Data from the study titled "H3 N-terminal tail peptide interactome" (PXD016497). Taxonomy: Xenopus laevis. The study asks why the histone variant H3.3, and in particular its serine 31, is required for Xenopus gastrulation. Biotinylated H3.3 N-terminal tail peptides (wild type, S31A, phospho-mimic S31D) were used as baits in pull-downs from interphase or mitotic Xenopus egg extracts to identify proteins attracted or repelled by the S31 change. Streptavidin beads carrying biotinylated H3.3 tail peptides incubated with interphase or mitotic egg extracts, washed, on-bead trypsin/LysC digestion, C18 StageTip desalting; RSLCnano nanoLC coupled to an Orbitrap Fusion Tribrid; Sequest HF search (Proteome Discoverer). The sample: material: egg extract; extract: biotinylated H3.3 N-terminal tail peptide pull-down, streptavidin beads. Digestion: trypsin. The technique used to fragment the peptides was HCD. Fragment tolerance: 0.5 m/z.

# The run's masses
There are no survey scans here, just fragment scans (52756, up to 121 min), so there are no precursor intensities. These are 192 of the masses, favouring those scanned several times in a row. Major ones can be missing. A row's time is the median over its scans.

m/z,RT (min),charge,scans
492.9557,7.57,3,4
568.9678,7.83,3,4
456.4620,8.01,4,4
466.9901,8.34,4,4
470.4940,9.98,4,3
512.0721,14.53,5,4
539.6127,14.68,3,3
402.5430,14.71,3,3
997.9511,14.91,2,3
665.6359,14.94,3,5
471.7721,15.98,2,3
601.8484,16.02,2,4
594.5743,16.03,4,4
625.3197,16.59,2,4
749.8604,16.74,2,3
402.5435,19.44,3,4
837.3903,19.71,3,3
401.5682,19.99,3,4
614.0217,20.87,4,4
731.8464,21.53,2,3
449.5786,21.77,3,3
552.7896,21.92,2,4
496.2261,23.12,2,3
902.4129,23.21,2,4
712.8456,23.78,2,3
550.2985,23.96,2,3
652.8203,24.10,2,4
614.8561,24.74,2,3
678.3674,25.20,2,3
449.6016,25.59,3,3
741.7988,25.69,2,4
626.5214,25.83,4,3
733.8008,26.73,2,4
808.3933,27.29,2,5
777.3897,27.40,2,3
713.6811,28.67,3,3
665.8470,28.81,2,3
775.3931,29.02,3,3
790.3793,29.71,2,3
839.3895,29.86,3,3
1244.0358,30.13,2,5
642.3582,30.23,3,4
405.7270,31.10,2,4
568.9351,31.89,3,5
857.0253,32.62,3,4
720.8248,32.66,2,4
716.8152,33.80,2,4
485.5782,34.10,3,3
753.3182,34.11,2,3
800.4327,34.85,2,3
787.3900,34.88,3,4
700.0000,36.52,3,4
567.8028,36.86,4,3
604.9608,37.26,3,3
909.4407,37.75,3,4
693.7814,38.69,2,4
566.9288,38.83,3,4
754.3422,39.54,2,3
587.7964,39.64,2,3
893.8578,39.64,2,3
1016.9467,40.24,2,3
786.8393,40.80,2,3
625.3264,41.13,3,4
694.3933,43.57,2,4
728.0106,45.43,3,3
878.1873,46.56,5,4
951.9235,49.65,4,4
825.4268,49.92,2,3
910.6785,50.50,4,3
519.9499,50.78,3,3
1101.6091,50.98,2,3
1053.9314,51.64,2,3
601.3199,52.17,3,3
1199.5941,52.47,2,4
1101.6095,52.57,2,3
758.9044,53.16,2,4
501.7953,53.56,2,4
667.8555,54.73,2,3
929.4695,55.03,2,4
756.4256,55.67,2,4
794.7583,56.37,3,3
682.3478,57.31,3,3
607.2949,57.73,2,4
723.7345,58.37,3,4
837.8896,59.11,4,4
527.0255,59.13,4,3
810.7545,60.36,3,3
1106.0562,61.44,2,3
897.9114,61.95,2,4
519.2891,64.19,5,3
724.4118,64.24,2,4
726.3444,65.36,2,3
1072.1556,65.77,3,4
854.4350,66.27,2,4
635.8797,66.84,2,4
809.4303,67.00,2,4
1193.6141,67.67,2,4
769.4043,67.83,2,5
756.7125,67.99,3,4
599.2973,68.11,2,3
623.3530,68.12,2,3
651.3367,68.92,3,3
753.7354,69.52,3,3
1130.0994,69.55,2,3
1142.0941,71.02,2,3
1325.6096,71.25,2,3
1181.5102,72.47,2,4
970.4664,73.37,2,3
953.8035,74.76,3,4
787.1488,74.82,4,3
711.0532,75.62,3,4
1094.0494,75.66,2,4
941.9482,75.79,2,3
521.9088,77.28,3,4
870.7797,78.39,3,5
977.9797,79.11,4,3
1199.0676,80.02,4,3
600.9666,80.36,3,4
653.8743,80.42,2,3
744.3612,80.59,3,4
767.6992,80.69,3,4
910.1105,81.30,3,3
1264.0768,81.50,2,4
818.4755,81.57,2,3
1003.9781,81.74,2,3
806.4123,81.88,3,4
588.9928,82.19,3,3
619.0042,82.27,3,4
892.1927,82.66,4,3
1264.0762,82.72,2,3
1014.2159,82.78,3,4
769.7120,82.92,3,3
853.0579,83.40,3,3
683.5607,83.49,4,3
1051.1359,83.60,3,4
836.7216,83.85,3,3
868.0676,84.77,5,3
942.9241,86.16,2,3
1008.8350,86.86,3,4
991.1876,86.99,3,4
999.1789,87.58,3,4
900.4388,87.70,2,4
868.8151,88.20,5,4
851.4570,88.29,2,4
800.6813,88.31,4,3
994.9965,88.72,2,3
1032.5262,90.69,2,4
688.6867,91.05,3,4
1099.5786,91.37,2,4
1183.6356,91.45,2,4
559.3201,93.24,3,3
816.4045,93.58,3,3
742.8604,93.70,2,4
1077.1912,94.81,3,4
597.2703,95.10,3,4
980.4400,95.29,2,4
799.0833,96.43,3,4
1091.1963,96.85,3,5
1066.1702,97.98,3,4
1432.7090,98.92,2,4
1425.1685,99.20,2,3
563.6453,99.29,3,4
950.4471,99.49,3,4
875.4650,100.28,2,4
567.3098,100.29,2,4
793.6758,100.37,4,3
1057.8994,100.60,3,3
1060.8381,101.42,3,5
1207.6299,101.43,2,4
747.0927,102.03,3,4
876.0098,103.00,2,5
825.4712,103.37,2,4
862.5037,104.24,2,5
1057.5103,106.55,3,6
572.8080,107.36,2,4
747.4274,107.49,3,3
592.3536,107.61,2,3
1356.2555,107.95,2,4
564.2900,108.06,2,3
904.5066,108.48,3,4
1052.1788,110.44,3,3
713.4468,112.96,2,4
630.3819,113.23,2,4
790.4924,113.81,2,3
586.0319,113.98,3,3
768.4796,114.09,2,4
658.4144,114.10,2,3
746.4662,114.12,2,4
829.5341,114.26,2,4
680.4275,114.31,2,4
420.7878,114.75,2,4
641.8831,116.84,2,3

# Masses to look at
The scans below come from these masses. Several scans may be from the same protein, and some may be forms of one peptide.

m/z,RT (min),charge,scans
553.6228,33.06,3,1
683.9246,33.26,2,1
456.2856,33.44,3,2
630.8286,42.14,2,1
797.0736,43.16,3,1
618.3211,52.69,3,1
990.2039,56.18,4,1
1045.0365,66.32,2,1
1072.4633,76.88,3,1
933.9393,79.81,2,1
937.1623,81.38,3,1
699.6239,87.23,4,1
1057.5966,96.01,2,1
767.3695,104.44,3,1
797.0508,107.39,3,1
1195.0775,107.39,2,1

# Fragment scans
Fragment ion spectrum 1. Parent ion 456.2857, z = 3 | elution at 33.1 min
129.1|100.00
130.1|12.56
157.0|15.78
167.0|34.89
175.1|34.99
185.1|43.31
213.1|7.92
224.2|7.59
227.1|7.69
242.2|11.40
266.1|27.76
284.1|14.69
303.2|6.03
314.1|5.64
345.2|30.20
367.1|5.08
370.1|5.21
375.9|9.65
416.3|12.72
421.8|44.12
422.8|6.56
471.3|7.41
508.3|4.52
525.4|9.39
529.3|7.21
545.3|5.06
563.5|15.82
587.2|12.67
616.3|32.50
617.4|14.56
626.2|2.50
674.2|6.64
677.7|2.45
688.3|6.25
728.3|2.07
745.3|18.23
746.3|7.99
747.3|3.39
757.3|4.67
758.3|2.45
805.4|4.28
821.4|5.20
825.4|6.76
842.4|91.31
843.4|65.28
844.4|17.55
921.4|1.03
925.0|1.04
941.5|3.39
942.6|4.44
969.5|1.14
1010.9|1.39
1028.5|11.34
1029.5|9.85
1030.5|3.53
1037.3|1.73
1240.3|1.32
First choice: KLPSVPESLLKR
Assignment confidence: almost certain
Peak assignments:
| m/z | ion |
|---|---|
| 175.1 | y1+ |
| 303.2 | y2+ |
| 416.3 | y3+ |
| 529.3 | y4+ |
| 616.3 | y5+ |
| 745.3 | y6+ |
| 842.4 | y7+ |
| 421.8 | y7++ |
| 941.5 | y8+ |
| 471.3 | y8++ |
| 1028.5 | y9+ |
| 563.5 | y10++ |
| 242.2 | b2+ |
| 525.4 | b5+ |
| 157.0 | y1-H2O+ |
| 825.4 | y7-NH3+ |
| 224.2 | b2-H2O+ |
| 508.3 | b5-NH3+ |
| 367.1 | b7-H2O++ |
| 821.4 | b8-NH3+ |
| 375.9 | y10+++ or b7++ |
| 617.4 | y5+ isotope |
| 746.3 | y6+ isotope |

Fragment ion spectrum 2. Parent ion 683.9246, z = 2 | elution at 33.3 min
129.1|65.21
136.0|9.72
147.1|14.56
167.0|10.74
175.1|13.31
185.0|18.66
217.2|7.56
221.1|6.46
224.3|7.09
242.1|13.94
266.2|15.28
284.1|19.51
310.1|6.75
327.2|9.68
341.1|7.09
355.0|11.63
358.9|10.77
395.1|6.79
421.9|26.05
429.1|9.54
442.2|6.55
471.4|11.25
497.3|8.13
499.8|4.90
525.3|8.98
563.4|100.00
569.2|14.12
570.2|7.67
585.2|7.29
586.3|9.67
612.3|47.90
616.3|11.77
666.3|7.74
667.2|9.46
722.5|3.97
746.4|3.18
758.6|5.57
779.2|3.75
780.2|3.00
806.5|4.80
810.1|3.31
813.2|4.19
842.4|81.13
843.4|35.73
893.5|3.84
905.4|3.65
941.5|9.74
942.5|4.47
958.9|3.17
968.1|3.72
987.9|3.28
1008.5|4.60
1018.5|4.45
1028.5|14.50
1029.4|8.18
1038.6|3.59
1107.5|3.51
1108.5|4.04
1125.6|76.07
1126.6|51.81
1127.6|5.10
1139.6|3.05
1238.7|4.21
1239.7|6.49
The same neutral mass as scan 1, in a different charge state and at about the same time. Shared peaks include scan 1's y1+, y5+, y7+, y7++, y8+, y8++, y9+ and y10++.
First choice: KLPSVPESLLKR
Assignment confidence: almost certain
Peak assignments:
| m/z | ion |
|---|---|
| 175.1 | y1+ |
| 616.3 | y5+ |
| 842.4 | y7+ |
| 421.9 | y7++ |
| 941.5 | y8+ |
| 471.4 | y8++ |
| 1028.5 | y9+ |
| 1125.6 | y10+ |
| 563.4 | y10++ |
| 1238.7 | y11+ |
| 242.1 | b2+ |
| 525.3 | b5+ |
| 1107.5 | y10-H2O+ |
| 1108.5 | y10-NH3+ |
| 497.3 | a5+ |
| 843.4 | y7+ isotope |
| 942.5 | y8+ isotope |
| 1029.4 | y9+ isotope |
| 1126.6 | y10+ isotope |

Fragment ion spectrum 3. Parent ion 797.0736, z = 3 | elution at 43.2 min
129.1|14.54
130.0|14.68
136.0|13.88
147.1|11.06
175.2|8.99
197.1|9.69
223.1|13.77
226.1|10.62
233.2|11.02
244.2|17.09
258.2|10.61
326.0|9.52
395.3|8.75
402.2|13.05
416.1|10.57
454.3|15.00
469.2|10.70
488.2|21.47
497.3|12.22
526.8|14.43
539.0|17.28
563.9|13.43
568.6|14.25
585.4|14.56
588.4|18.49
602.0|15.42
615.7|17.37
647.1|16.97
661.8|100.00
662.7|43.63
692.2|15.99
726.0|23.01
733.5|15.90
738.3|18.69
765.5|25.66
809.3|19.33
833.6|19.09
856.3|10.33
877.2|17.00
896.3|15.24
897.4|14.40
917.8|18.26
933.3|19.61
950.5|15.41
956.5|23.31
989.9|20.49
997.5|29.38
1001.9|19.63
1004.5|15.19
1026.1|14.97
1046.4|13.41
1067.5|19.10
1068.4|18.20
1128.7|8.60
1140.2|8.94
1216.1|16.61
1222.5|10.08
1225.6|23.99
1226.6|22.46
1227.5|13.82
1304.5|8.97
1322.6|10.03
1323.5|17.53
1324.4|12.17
First choice: KDVKQPEELPPMTSASEYAIR
Assignment confidence: almost certain
Peak assignments:
| m/z | ion |
|---|---|
| 175.2 | y1+ |
| 738.3 | y6+ |
| 809.3 | y7+ |
| 896.3 | y8+ |
| 997.5 | y9+ |
| 1225.6 | y11+ |
| 1322.6 | y12+ |
| 661.8 | y12++ |
| 244.2 | b2+ |
| 1067.5 | b9+ |
| 226.1 | b2-H2O+ |
| 454.3 | b4-NH3+ |
| 136.0 | Imm-Y |
| 1226.6 | y11+ isotope |

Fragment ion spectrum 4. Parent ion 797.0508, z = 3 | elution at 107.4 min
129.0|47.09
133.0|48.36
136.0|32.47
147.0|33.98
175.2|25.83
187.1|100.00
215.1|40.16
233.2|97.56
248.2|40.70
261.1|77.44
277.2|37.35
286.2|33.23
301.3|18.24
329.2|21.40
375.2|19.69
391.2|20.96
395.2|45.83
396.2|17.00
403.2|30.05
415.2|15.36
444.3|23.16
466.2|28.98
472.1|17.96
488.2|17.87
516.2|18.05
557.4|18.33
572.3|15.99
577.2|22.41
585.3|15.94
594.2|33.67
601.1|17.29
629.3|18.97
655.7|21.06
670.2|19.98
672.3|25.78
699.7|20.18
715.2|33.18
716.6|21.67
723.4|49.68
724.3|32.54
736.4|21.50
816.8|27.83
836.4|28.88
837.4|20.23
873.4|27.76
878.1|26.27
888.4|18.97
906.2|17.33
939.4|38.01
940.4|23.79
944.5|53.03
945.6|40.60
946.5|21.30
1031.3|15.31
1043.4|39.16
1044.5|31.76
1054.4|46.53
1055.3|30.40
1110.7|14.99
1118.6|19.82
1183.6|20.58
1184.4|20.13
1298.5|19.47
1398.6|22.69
First choice: LFIGGLNFETNEDCLEQAFTK
Assignment confidence: almost certain
Peak assignments:
| m/z | ion |
|---|---|
| 147.0 | y1+ |
| 248.2 | y2+ |
| 395.2 | y3+ |
| 466.2 | y4+ |
| 594.2 | y5+ |
| 723.4 | y6+ |
| 836.4 | y7+ |
| 939.4 | y8+ |
| 1054.4 | y9+ |
| 1183.6 | y10+ |
| 1398.6 | y12+ |
| 699.7 | y12++ |
| 261.1 | b2+ |
| 488.2 | b5+ |
| 301.3 | b6++ |
| 715.2 | b7+ |
| 129.0 | y1-H2O+ |
| 577.2 | y5-NH3+ |
| 233.2 | a2+ |
| 396.2 | y3+ isotope |
| 940.4 | y8+ isotope |
| 1055.3 | y9+ isotope |

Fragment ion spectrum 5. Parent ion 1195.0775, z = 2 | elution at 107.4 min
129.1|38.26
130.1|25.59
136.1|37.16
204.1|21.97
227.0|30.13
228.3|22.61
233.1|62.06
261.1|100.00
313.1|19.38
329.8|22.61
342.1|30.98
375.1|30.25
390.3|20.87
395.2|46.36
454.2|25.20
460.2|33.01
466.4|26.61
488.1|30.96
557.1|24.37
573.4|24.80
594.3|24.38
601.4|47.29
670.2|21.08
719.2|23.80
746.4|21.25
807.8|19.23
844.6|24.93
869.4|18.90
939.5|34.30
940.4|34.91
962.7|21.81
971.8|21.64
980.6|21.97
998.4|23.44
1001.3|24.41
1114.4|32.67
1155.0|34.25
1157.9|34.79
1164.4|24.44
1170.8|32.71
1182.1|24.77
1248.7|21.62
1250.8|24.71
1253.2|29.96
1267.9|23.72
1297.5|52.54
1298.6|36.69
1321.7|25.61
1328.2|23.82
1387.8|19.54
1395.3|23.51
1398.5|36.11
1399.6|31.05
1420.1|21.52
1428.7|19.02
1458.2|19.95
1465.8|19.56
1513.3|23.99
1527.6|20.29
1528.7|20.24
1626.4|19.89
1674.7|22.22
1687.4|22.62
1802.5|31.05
Same neutral mass as scan 4, in a different charge state and at about the same time. Recurring here: scan 4's b2+, b5+, y3+, y4+, y5+, y8+ and y12+.
First choice: LFIGGLNFETNEDCLEQAFTK
Assignment confidence: almost certain
Peak assignments:
| m/z | ion |
|---|---|
| 395.2 | y3+ |
| 466.4 | y4+ |
| 594.3 | y5+ |
| 939.5 | y8+ |
| 1297.5 | y11+ |
| 1398.5 | y12+ |
| 1527.6 | y13+ |
| 1674.7 | y14+ |
| 261.1 | b2+ |
| 488.1 | b5+ |
| 601.4 | b6+ |
| 129.1 | y1-H2O+ |
| 233.1 | a2+ |
| 460.2 | a5+ |
| 573.4 | a6+ |
| 1298.6 | y11+ isotope |
| 1399.6 | y12+ isotope |
| 1528.7 | y13+ isotope |

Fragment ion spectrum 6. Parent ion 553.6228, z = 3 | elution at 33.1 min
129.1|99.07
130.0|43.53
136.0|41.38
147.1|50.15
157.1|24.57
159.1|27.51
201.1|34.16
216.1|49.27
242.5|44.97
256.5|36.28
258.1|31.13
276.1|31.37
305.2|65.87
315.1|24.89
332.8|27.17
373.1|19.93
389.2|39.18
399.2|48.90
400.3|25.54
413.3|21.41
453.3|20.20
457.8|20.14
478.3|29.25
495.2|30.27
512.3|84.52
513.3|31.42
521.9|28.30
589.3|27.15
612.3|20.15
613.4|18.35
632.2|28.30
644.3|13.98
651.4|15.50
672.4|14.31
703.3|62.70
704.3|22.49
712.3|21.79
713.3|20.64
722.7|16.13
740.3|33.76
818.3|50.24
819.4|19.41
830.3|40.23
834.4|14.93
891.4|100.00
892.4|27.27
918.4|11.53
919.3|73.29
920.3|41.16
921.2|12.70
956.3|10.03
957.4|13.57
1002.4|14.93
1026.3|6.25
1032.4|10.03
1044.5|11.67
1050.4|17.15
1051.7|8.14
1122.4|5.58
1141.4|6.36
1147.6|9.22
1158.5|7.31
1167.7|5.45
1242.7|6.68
First choice: NQRIPMTDNSLIEK
Assignment confidence: almost certain
Peak assignments:
| m/z | ion |
|---|---|
| 147.1 | y1+ |
| 276.1 | y2+ |
| 389.2 | y3+ |
| 589.3 | y5+ |
| 703.3 | y6+ |
| 818.3 | y7+ |
| 919.3 | y8+ |
| 1050.4 | y9+ |
| 1147.6 | y10+ |
| 399.2 | b3+ |
| 512.3 | b4+ |
| 256.5 | b4++ |
| 305.2 | b5++ |
| 740.3 | b6+ |
| 956.3 | b8+ |
| 129.1 | y1-H2O+ |
| 495.2 | b4-NH3+ |
| 712.3 | a6+ |
| 513.3 | b4+ isotope |
| 704.3 | y6+ isotope |
| 819.4 | y7+ isotope |
| 920.3 | y8+ isotope |

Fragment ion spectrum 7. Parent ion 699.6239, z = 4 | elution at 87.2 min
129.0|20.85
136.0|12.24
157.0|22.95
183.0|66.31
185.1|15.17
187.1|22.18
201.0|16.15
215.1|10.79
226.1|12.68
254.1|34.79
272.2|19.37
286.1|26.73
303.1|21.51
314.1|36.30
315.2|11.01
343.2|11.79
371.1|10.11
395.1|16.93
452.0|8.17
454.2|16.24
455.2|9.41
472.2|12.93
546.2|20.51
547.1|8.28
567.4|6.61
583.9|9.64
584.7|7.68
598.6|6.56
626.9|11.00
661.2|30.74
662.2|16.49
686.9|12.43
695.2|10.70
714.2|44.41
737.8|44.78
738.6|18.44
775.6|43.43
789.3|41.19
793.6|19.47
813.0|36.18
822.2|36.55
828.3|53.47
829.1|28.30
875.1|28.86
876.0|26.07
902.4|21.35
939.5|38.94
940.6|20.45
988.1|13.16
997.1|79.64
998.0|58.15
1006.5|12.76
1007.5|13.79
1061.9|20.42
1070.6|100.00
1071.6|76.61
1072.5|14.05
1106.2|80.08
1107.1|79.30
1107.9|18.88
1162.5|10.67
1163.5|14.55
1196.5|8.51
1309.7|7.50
First choice: [Acetyl]-SALGTLAFDEYGRPFIIIKDQDRK
Assignment confidence: almost certain
Peak assignments:
| m/z | ion |
|---|---|
| 303.1 | y2+ |
| 546.2 | y4+ |
| 661.2 | y5+ |
| 789.3 | y6+ |
| 395.1 | y6++ |
| 902.4 | y7+ |
| 452.0 | y7++ |
| 686.9 | y11++ |
| 875.1 | y14++ |
| 583.9 | y14+++ |
| 939.5 | y15++ |
| 626.9 | y15+++ |
| 997.1 | y16++ |
| 1070.6 | y17++ |
| 714.2 | y17+++ |
| 1106.2 | y18++ |
| 737.8 | y18+++ |
| 1162.5 | y19++ |
| 775.6 | y19+++ |
| 828.3 | y21+++ |
| 201.0 | b2+ |
| 314.1 | b3+ |
| 371.1 | b4+ |
| 472.2 | b5+ |
| 129.0 | y1-H2O+ |
| 988.1 | y16-H2O++ |
| 183.0 | b2-H2O+ |
| 454.2 | b5-H2O+ |
| 567.4 | b6-H2O+ |
| 343.2 | a4+ |
| 286.1 | a3+ or y2-NH3+ |
| 793.6 | y13++ or b21+++ |
| 695.2 | p-H2O++++ |
| 136.0 | Imm-Y |
| 547.1 | y4+ isotope |
| 662.2 | y5+ isotope |

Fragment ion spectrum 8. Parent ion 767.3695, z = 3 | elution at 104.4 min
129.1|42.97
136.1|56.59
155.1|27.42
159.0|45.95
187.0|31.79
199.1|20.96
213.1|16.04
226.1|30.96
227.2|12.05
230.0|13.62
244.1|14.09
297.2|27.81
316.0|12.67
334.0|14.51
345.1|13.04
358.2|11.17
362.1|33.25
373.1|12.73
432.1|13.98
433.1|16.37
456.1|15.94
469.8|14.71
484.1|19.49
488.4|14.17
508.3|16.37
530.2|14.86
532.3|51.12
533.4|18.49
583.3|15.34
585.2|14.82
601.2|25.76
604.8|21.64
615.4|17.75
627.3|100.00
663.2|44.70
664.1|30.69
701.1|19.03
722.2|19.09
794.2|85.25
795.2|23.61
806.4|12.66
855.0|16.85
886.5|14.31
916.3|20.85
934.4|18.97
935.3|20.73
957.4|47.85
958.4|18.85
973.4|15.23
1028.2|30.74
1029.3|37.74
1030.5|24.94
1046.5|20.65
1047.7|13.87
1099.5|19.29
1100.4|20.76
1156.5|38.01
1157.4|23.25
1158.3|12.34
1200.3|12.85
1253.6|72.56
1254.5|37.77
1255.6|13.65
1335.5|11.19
First choice: SVGEEVGEFLPGAAYMMGLNTK
Assignment confidence: almost certain
Peak assignments:
| m/z | ion |
|---|---|
| 362.1 | y3+ |
| 532.3 | y5+ |
| 663.2 | y6+ |
| 794.2 | y7+ |
| 957.4 | y8+ |
| 1028.2 | y9+ |
| 1099.5 | y10+ |
| 1156.5 | y11+ |
| 1253.6 | y12+ |
| 627.3 | y12++ |
| 1029.3 | y19++ |
| 187.0 | b2+ |
| 244.1 | b3+ |
| 373.1 | b4+ |
| 934.4 | b9+ |
| 129.1 | y1-H2O+ |
| 230.0 | y2-H2O+ |
| 226.1 | b3-H2O+ |
| 484.1 | b5-H2O+ |
| 583.3 | b6-H2O+ |
| 916.3 | b9-H2O+ |
| 159.0 | a2+ |
| 345.1 | y3-NH3+ or a4+ |
| 601.2 | b6+ or b12++ |
| 136.1 | Imm-Y |
| 533.4 | y5+ isotope |
| 795.2 | y7+ isotope |
| 958.4 | y8+ isotope |
| 1157.4 | y11+ isotope |
| 1254.5 | y12+ isotope |

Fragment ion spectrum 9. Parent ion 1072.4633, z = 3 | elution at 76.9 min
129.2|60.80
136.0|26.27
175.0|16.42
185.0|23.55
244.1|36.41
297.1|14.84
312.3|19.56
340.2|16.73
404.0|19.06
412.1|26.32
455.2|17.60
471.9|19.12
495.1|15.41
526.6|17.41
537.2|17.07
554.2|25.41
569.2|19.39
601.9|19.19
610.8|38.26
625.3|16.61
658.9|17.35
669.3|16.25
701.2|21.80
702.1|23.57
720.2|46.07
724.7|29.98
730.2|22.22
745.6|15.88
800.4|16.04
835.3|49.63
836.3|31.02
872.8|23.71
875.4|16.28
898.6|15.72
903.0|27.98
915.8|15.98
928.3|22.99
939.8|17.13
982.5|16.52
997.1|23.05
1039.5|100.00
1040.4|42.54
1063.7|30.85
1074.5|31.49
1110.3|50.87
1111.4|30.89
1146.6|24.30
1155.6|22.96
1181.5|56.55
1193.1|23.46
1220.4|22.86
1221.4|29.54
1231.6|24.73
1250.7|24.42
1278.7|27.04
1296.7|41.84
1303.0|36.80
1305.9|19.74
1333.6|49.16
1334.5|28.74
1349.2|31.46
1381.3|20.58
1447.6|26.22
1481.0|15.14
First choice: TGDQEERQEFINLDEN[Deamidated]DAAGFDEEWTR
Assignment confidence: more likely than not
Competing matches: TGDQEERQEFINLDENDAAGFDEEWTR selected as M+1 (less likely); TGDQEER[Deamidated]QEFINLDENDAAGFDEEWTR (less likely)
Peak assignments (top candidate):
| m/z | ion |
|---|---|
| 175.0 | y1+ |
| 720.2 | y5+ |
| 835.3 | y6+ |
| 982.5 | y7+ |
| 1039.5 | y8+ |
| 1110.3 | y9+ |
| 1181.5 | y10+ |
| 1278.7 | y21++ |
| 537.2 | b9++ |
| 1220.4 | b10+ |
| 610.8 | b10++ |
| 1333.6 | b11+ |
| 1447.6 | b12+ |
| 903.0 | b15++ |
| 836.3 | y6+ isotope |
| 1040.4 | y8+ isotope |
| 1111.4 | y9+ isotope |
| 1334.5 | b11+ isotope |

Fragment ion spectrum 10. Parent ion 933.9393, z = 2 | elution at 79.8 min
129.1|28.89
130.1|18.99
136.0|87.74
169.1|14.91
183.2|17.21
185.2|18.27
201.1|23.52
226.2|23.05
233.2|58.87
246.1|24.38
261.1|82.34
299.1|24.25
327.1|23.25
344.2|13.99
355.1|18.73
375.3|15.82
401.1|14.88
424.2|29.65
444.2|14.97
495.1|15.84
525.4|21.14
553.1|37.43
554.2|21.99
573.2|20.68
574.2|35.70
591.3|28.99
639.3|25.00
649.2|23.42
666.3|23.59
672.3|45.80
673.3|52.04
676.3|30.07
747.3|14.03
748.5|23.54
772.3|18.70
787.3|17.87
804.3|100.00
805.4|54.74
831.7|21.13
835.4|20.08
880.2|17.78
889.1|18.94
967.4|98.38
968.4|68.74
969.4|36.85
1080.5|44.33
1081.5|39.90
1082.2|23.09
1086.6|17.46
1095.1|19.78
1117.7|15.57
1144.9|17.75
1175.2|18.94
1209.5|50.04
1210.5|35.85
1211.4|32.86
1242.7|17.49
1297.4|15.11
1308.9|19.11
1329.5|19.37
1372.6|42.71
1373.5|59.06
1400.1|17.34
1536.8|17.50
First choice: YAPYYELYGAAVMEAR
Assignment confidence: almost certain
Peak assignments:
| m/z | ion |
|---|---|
| 246.1 | y2+ |
| 375.3 | y3+ |
| 676.3 | y6+ |
| 747.3 | y7+ |
| 804.3 | y8+ |
| 967.4 | y9+ |
| 1080.5 | y10+ |
| 1209.5 | y11+ |
| 1372.6 | y12+ |
| 495.1 | b4+ |
| 787.3 | b6+ |
| 805.4 | y8+ isotope |
| 968.4 | y9+ isotope |
| 1210.5 | y11+ isotope |

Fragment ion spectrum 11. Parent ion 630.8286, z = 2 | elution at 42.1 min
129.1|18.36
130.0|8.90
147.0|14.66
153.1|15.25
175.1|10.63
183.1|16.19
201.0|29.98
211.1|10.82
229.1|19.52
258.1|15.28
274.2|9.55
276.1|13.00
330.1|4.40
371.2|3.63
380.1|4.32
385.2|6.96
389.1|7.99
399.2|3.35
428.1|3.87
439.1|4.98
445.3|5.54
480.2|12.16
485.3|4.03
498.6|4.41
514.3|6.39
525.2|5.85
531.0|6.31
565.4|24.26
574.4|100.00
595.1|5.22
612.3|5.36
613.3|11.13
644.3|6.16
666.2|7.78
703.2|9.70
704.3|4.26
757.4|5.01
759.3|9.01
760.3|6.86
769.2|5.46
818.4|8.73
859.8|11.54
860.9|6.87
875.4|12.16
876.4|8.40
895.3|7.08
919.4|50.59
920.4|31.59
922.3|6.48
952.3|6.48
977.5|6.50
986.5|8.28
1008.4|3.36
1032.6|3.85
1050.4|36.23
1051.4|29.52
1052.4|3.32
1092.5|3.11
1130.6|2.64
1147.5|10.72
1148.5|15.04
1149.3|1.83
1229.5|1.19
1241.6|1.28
Against scan 6, this peptide measures about 398.20 Da lighter. The peaks in common include scan 6's y1+, y2+, y3+, y6+, y7+, y8+, y9+ and y10+.
First choice: IPMTDNSLIEK
Assignment confidence: almost certain
Peak assignments:
| m/z | ion |
|---|---|
| 147.0 | y1+ |
| 276.1 | y2+ |
| 389.1 | y3+ |
| 703.2 | y6+ |
| 818.4 | y7+ |
| 919.4 | y8+ |
| 1050.4 | y9+ |
| 1147.5 | y10+ |
| 574.4 | y10++ |
| 211.1 | b2+ |
| 759.3 | b7+ |
| 129.1 | y1-H2O+ |
| 258.1 | y2-H2O+ |
| 371.2 | y3-H2O+ |
| 1032.6 | y9-H2O+ |
| 1130.6 | y10-NH3+ |
| 565.4 | y10-H2O++ |
| 183.1 | a2+ |
| 644.3 | a6+ |
| 704.3 | y6+ isotope |
| 920.4 | y8+ isotope |
| 1051.4 | y9+ isotope |

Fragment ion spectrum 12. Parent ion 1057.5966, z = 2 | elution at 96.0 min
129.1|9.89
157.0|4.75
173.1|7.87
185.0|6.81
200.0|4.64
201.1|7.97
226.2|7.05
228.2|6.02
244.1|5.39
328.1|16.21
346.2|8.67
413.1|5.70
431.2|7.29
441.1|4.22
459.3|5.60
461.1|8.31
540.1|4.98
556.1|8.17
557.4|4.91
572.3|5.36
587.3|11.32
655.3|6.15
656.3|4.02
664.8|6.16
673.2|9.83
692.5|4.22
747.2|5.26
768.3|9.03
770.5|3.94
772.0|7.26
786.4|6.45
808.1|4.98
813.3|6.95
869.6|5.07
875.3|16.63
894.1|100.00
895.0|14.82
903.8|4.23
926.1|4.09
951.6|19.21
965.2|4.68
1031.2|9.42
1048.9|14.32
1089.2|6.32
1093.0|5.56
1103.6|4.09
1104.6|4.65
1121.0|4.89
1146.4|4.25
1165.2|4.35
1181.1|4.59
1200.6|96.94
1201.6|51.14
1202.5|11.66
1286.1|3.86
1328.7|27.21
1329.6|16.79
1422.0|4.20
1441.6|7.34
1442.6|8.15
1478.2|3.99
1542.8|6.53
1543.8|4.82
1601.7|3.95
First choice: VIDPFTIKPLDAATILSSGR
Assignment confidence: highly likely
Peak assignments:
| m/z | ion |
|---|---|
| 875.3 | y9+ |
| 1103.6 | y11+ |
| 1200.6 | y12+ |
| 1328.7 | y13+ |
| 664.8 | y13++ |
| 1441.6 | y14+ |
| 1542.8 | y15+ |
| 772.0 | y15++ |
| 894.1 | y17++ |
| 951.6 | y18++ |
| 328.1 | b3+ |
| 572.3 | b5+ |
| 673.2 | b6+ |
| 157.0 | y1-H2O+ |
| 655.3 | b6-H2O+ |
| 768.3 | b7-H2O+ |
| 185.0 | a2+ |
| 1201.6 | y12+ isotope |
| 1329.6 | y13+ isotope |
| 1442.6 | y14+ isotope |
| 1543.8 | y15+ isotope |

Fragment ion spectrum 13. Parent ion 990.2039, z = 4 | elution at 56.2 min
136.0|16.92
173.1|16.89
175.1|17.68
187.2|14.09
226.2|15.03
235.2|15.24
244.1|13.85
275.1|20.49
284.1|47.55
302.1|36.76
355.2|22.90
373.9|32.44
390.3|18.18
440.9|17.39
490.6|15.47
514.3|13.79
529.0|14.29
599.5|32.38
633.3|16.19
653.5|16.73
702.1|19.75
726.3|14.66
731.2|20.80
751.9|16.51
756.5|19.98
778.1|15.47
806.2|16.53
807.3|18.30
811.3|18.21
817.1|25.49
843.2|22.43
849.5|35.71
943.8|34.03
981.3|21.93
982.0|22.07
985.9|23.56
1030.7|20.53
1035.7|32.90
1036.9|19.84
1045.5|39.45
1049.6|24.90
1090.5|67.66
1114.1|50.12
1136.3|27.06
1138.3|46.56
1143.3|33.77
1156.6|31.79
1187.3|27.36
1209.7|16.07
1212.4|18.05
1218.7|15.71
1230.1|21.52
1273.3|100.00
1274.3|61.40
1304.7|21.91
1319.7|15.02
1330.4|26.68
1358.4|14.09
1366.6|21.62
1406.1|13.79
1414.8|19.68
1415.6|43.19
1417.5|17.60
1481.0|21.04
First choice: ATEAASSAYYNPADPHNVYMPMDRPPPYAPYEDKK selected as M+1
Assignment confidence: almost certain
Peak assignments:
| m/z | ion |
|---|---|
| 275.1 | y2+ |
| 390.3 | y3+ |
| 1304.7 | y11+ |
| 1049.6 | y17++ |
| 817.1 | y20+++ |
| 1273.3 | y21++ |
| 849.5 | y21+++ |
| 1330.4 | y22++ |
| 1414.8 | y24++ |
| 943.8 | y24+++ |
| 1090.5 | y27+++ |
| 1114.1 | y28+++ |
| 1143.3 | y29+++ |
| 173.1 | b2+ |
| 302.1 | b3+ |
| 284.1 | b3-H2O+ |
| 355.2 | b4-H2O+ |
| 1366.6 | y23++ or b25-H2O++ |
| 136.0 | Imm-Y |

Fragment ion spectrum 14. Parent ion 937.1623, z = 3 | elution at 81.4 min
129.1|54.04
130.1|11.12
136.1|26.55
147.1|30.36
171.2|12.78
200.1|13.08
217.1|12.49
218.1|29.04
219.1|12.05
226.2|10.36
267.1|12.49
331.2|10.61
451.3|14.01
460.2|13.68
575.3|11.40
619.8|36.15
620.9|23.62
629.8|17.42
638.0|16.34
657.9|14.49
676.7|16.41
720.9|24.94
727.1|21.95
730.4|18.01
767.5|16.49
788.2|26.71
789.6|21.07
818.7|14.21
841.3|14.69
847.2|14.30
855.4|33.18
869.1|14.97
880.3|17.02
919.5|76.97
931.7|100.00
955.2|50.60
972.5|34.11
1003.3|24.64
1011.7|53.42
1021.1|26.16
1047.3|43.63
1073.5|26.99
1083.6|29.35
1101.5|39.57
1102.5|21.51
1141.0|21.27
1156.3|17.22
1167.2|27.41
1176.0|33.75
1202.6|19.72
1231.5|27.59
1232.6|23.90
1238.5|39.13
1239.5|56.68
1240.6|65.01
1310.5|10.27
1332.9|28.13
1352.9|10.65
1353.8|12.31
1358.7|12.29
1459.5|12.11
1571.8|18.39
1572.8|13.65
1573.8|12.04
First choice: QSSSDRVTVIGAGVTLHEALAAADELAK
Assignment confidence: almost certain
Peak assignments:
| m/z | ion |
|---|---|
| 147.1 | y1+ |
| 218.1 | y2+ |
| 331.2 | y3+ |
| 460.2 | y4+ |
| 575.3 | y5+ |
| 788.2 | y8+ |
| 451.3 | y9++ |
| 972.5 | y10+ |
| 1101.5 | y11+ |
| 1238.5 | y12+ |
| 619.8 | y12++ |
| 727.1 | y14++ |
| 869.1 | y18++ |
| 1073.5 | b10+ |
| 629.8 | b13++ |
| 1571.8 | b16+ |
| 855.4 | b17++ |
| 919.5 | b18++ |
| 955.2 | b19++ |
| 1011.7 | b20++ |
| 1047.3 | b21++ |
| 1176.0 | b24++ |
| 129.1 | y1-H2O+ |
| 200.1 | y2-H2O+ |
| 1083.6 | y11-H2O+ |
| 767.5 | y15-H2O++ |
| 720.9 | b15-H2O++ |
| 1240.6 | b25++ or b13-H2O+ |
| 1102.5 | y11+ isotope |
| 1572.8 | b16+ isotope |

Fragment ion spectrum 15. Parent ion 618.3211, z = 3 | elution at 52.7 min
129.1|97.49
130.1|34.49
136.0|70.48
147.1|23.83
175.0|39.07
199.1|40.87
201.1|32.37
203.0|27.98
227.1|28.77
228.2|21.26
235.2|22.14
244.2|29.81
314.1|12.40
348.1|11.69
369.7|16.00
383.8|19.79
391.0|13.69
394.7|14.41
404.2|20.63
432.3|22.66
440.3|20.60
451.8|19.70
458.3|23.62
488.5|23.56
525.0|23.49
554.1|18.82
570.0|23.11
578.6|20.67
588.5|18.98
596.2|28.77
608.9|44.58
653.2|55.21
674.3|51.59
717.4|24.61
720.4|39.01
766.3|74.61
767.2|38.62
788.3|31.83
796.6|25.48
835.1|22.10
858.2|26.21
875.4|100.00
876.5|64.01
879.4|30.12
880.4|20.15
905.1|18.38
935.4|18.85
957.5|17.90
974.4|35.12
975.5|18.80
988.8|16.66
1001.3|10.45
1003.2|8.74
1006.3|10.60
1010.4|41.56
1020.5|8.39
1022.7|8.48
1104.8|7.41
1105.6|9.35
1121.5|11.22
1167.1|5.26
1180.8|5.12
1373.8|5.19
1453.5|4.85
First choice: DHSQGAGIIVSNGESILR
Assignment confidence: almost certain
Peak assignments:
| m/z | ion |
|---|---|
| 175.0 | y1+ |
| 201.1 | y3++ |
| 674.3 | y6+ |
| 788.3 | y7+ |
| 394.7 | y7++ |
| 875.4 | y8+ |
| 974.4 | y9+ |
| 596.2 | b6+ |
| 653.2 | b7+ |
| 766.3 | b8+ |
| 383.8 | b8++ |
| 879.4 | b9+ |
| 440.3 | b9++ |
| 767.2 | b8+ isotope |
| 876.5 | y8+ isotope |
| 880.4 | b9+ isotope |
| 975.5 | y9+ isotope |

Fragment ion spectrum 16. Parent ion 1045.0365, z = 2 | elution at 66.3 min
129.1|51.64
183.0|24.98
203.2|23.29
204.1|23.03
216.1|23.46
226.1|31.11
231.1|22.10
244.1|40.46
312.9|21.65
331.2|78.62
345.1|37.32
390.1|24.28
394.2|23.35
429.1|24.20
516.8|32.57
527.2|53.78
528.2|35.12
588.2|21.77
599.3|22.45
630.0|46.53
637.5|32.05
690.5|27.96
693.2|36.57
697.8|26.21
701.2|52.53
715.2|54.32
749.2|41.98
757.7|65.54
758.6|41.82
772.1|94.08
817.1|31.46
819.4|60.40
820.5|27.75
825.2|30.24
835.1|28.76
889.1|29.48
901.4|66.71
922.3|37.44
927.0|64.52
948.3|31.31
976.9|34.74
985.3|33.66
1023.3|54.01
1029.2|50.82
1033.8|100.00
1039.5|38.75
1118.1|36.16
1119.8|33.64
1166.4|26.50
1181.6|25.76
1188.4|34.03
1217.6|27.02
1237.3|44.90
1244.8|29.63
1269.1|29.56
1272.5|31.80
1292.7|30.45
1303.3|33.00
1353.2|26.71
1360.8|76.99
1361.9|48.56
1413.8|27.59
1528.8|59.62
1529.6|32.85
First choice: MVNESPAGSVQGIEYPVAIK
Assignment confidence: almost certain
Peak assignments:
| m/z | ion |
|---|---|
| 331.2 | y3+ |
| 527.2 | y5+ |
| 690.5 | y6+ |
| 819.4 | y7+ |
| 1360.8 | y13+ |
| 1528.8 | y15+ |
| 231.1 | b2+ |
| 345.1 | b3+ |
| 129.1 | y1-H2O+ |
| 1413.8 | y14-H2O+ |
| 203.2 | a2+ |
| 820.5 | y7+ isotope |
| 1361.9 | y13+ isotope |
| 1529.6 | y15+ isotope |

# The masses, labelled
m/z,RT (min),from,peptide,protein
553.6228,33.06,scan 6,NQRIPMTDNSLIEK,a variant or close relative of rpl7.S
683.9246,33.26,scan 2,KLPSVPESLLKR,rpl7.S
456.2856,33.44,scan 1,KLPSVPESLLKR,rpl7.S
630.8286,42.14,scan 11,IPMTDNSLIEK,a variant or close relative of rpl7.S
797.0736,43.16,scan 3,KDVKQPEELPPMTSASEYAIR,cnot1.S
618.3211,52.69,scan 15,DHSQGAGIIVSNGESILR,wbp2nl.S (or a close relative)
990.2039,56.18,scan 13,ATEAASSAYYNPADPHNVYMPMDRPPPYAPYEDKK selected as M+1,wbp2nl.S
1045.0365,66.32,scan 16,MVNESPAGSVQGIEYPVAIK,"L-2-hydroxyglutarate dehydrogenase, mitochondrial (A0A974C7W8)"
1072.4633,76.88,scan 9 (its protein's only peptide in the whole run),TGDQEERQEFINLDEN[Deamidated]DAAGFDEEWTR (modification uncertain),mlf2.S (rests on one peptide)
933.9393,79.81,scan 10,YAPYYELYGAAVMEAR,vtg b1
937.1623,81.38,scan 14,QSSSDRVTVIGAGVTLHEALAAADELAK,tktl2.L
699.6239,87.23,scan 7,[Acetyl]-SALGTLAFDEYGRPFIIIKDQDRK,T-complex protein 1 subunit epsilon (A0A974GZ61)
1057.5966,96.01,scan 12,VIDPFTIKPLDAATILSSGR,tktl2.L
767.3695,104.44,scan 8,SVGEEVGEFLPGAAYMMGLNTK,vtg b1
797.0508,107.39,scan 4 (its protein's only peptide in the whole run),LFIGGLNFETNEDCLEQAFTK,cirbp-a (rests on one peptide)
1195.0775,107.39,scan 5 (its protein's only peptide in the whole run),LFIGGLNFETNEDCLEQAFTK,cirbp-a (rests on one peptide)

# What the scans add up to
- Scans 1, 2, 6 and 11: 3 peptides of Large ribosomal subunit protein uL30 (rpl7.S, A0A974HEA8) or of its close relatives.
- Scans 8 and 10: 2 peptides of Vitellogenin B1 (vtg b1, Q7SZF6). These scans cover residues 244-259 and 1450-1471 of its 1817 residues.
- Scans 12 and 14: 2 peptides of transketolase (tktl2.L, Q9I8J7). These scans cover residues 500-527 and 534-553 of its 625 residues.
- Scans 13 and 15: 2 peptides of WBP2 N-terminal like S homeolog isoform X1 (wbp2nl.S, A0A8J0V317). These scans cover residues 6-23 and 256-290 of its 292 residues. 1 of the peptides could also come from a close relative.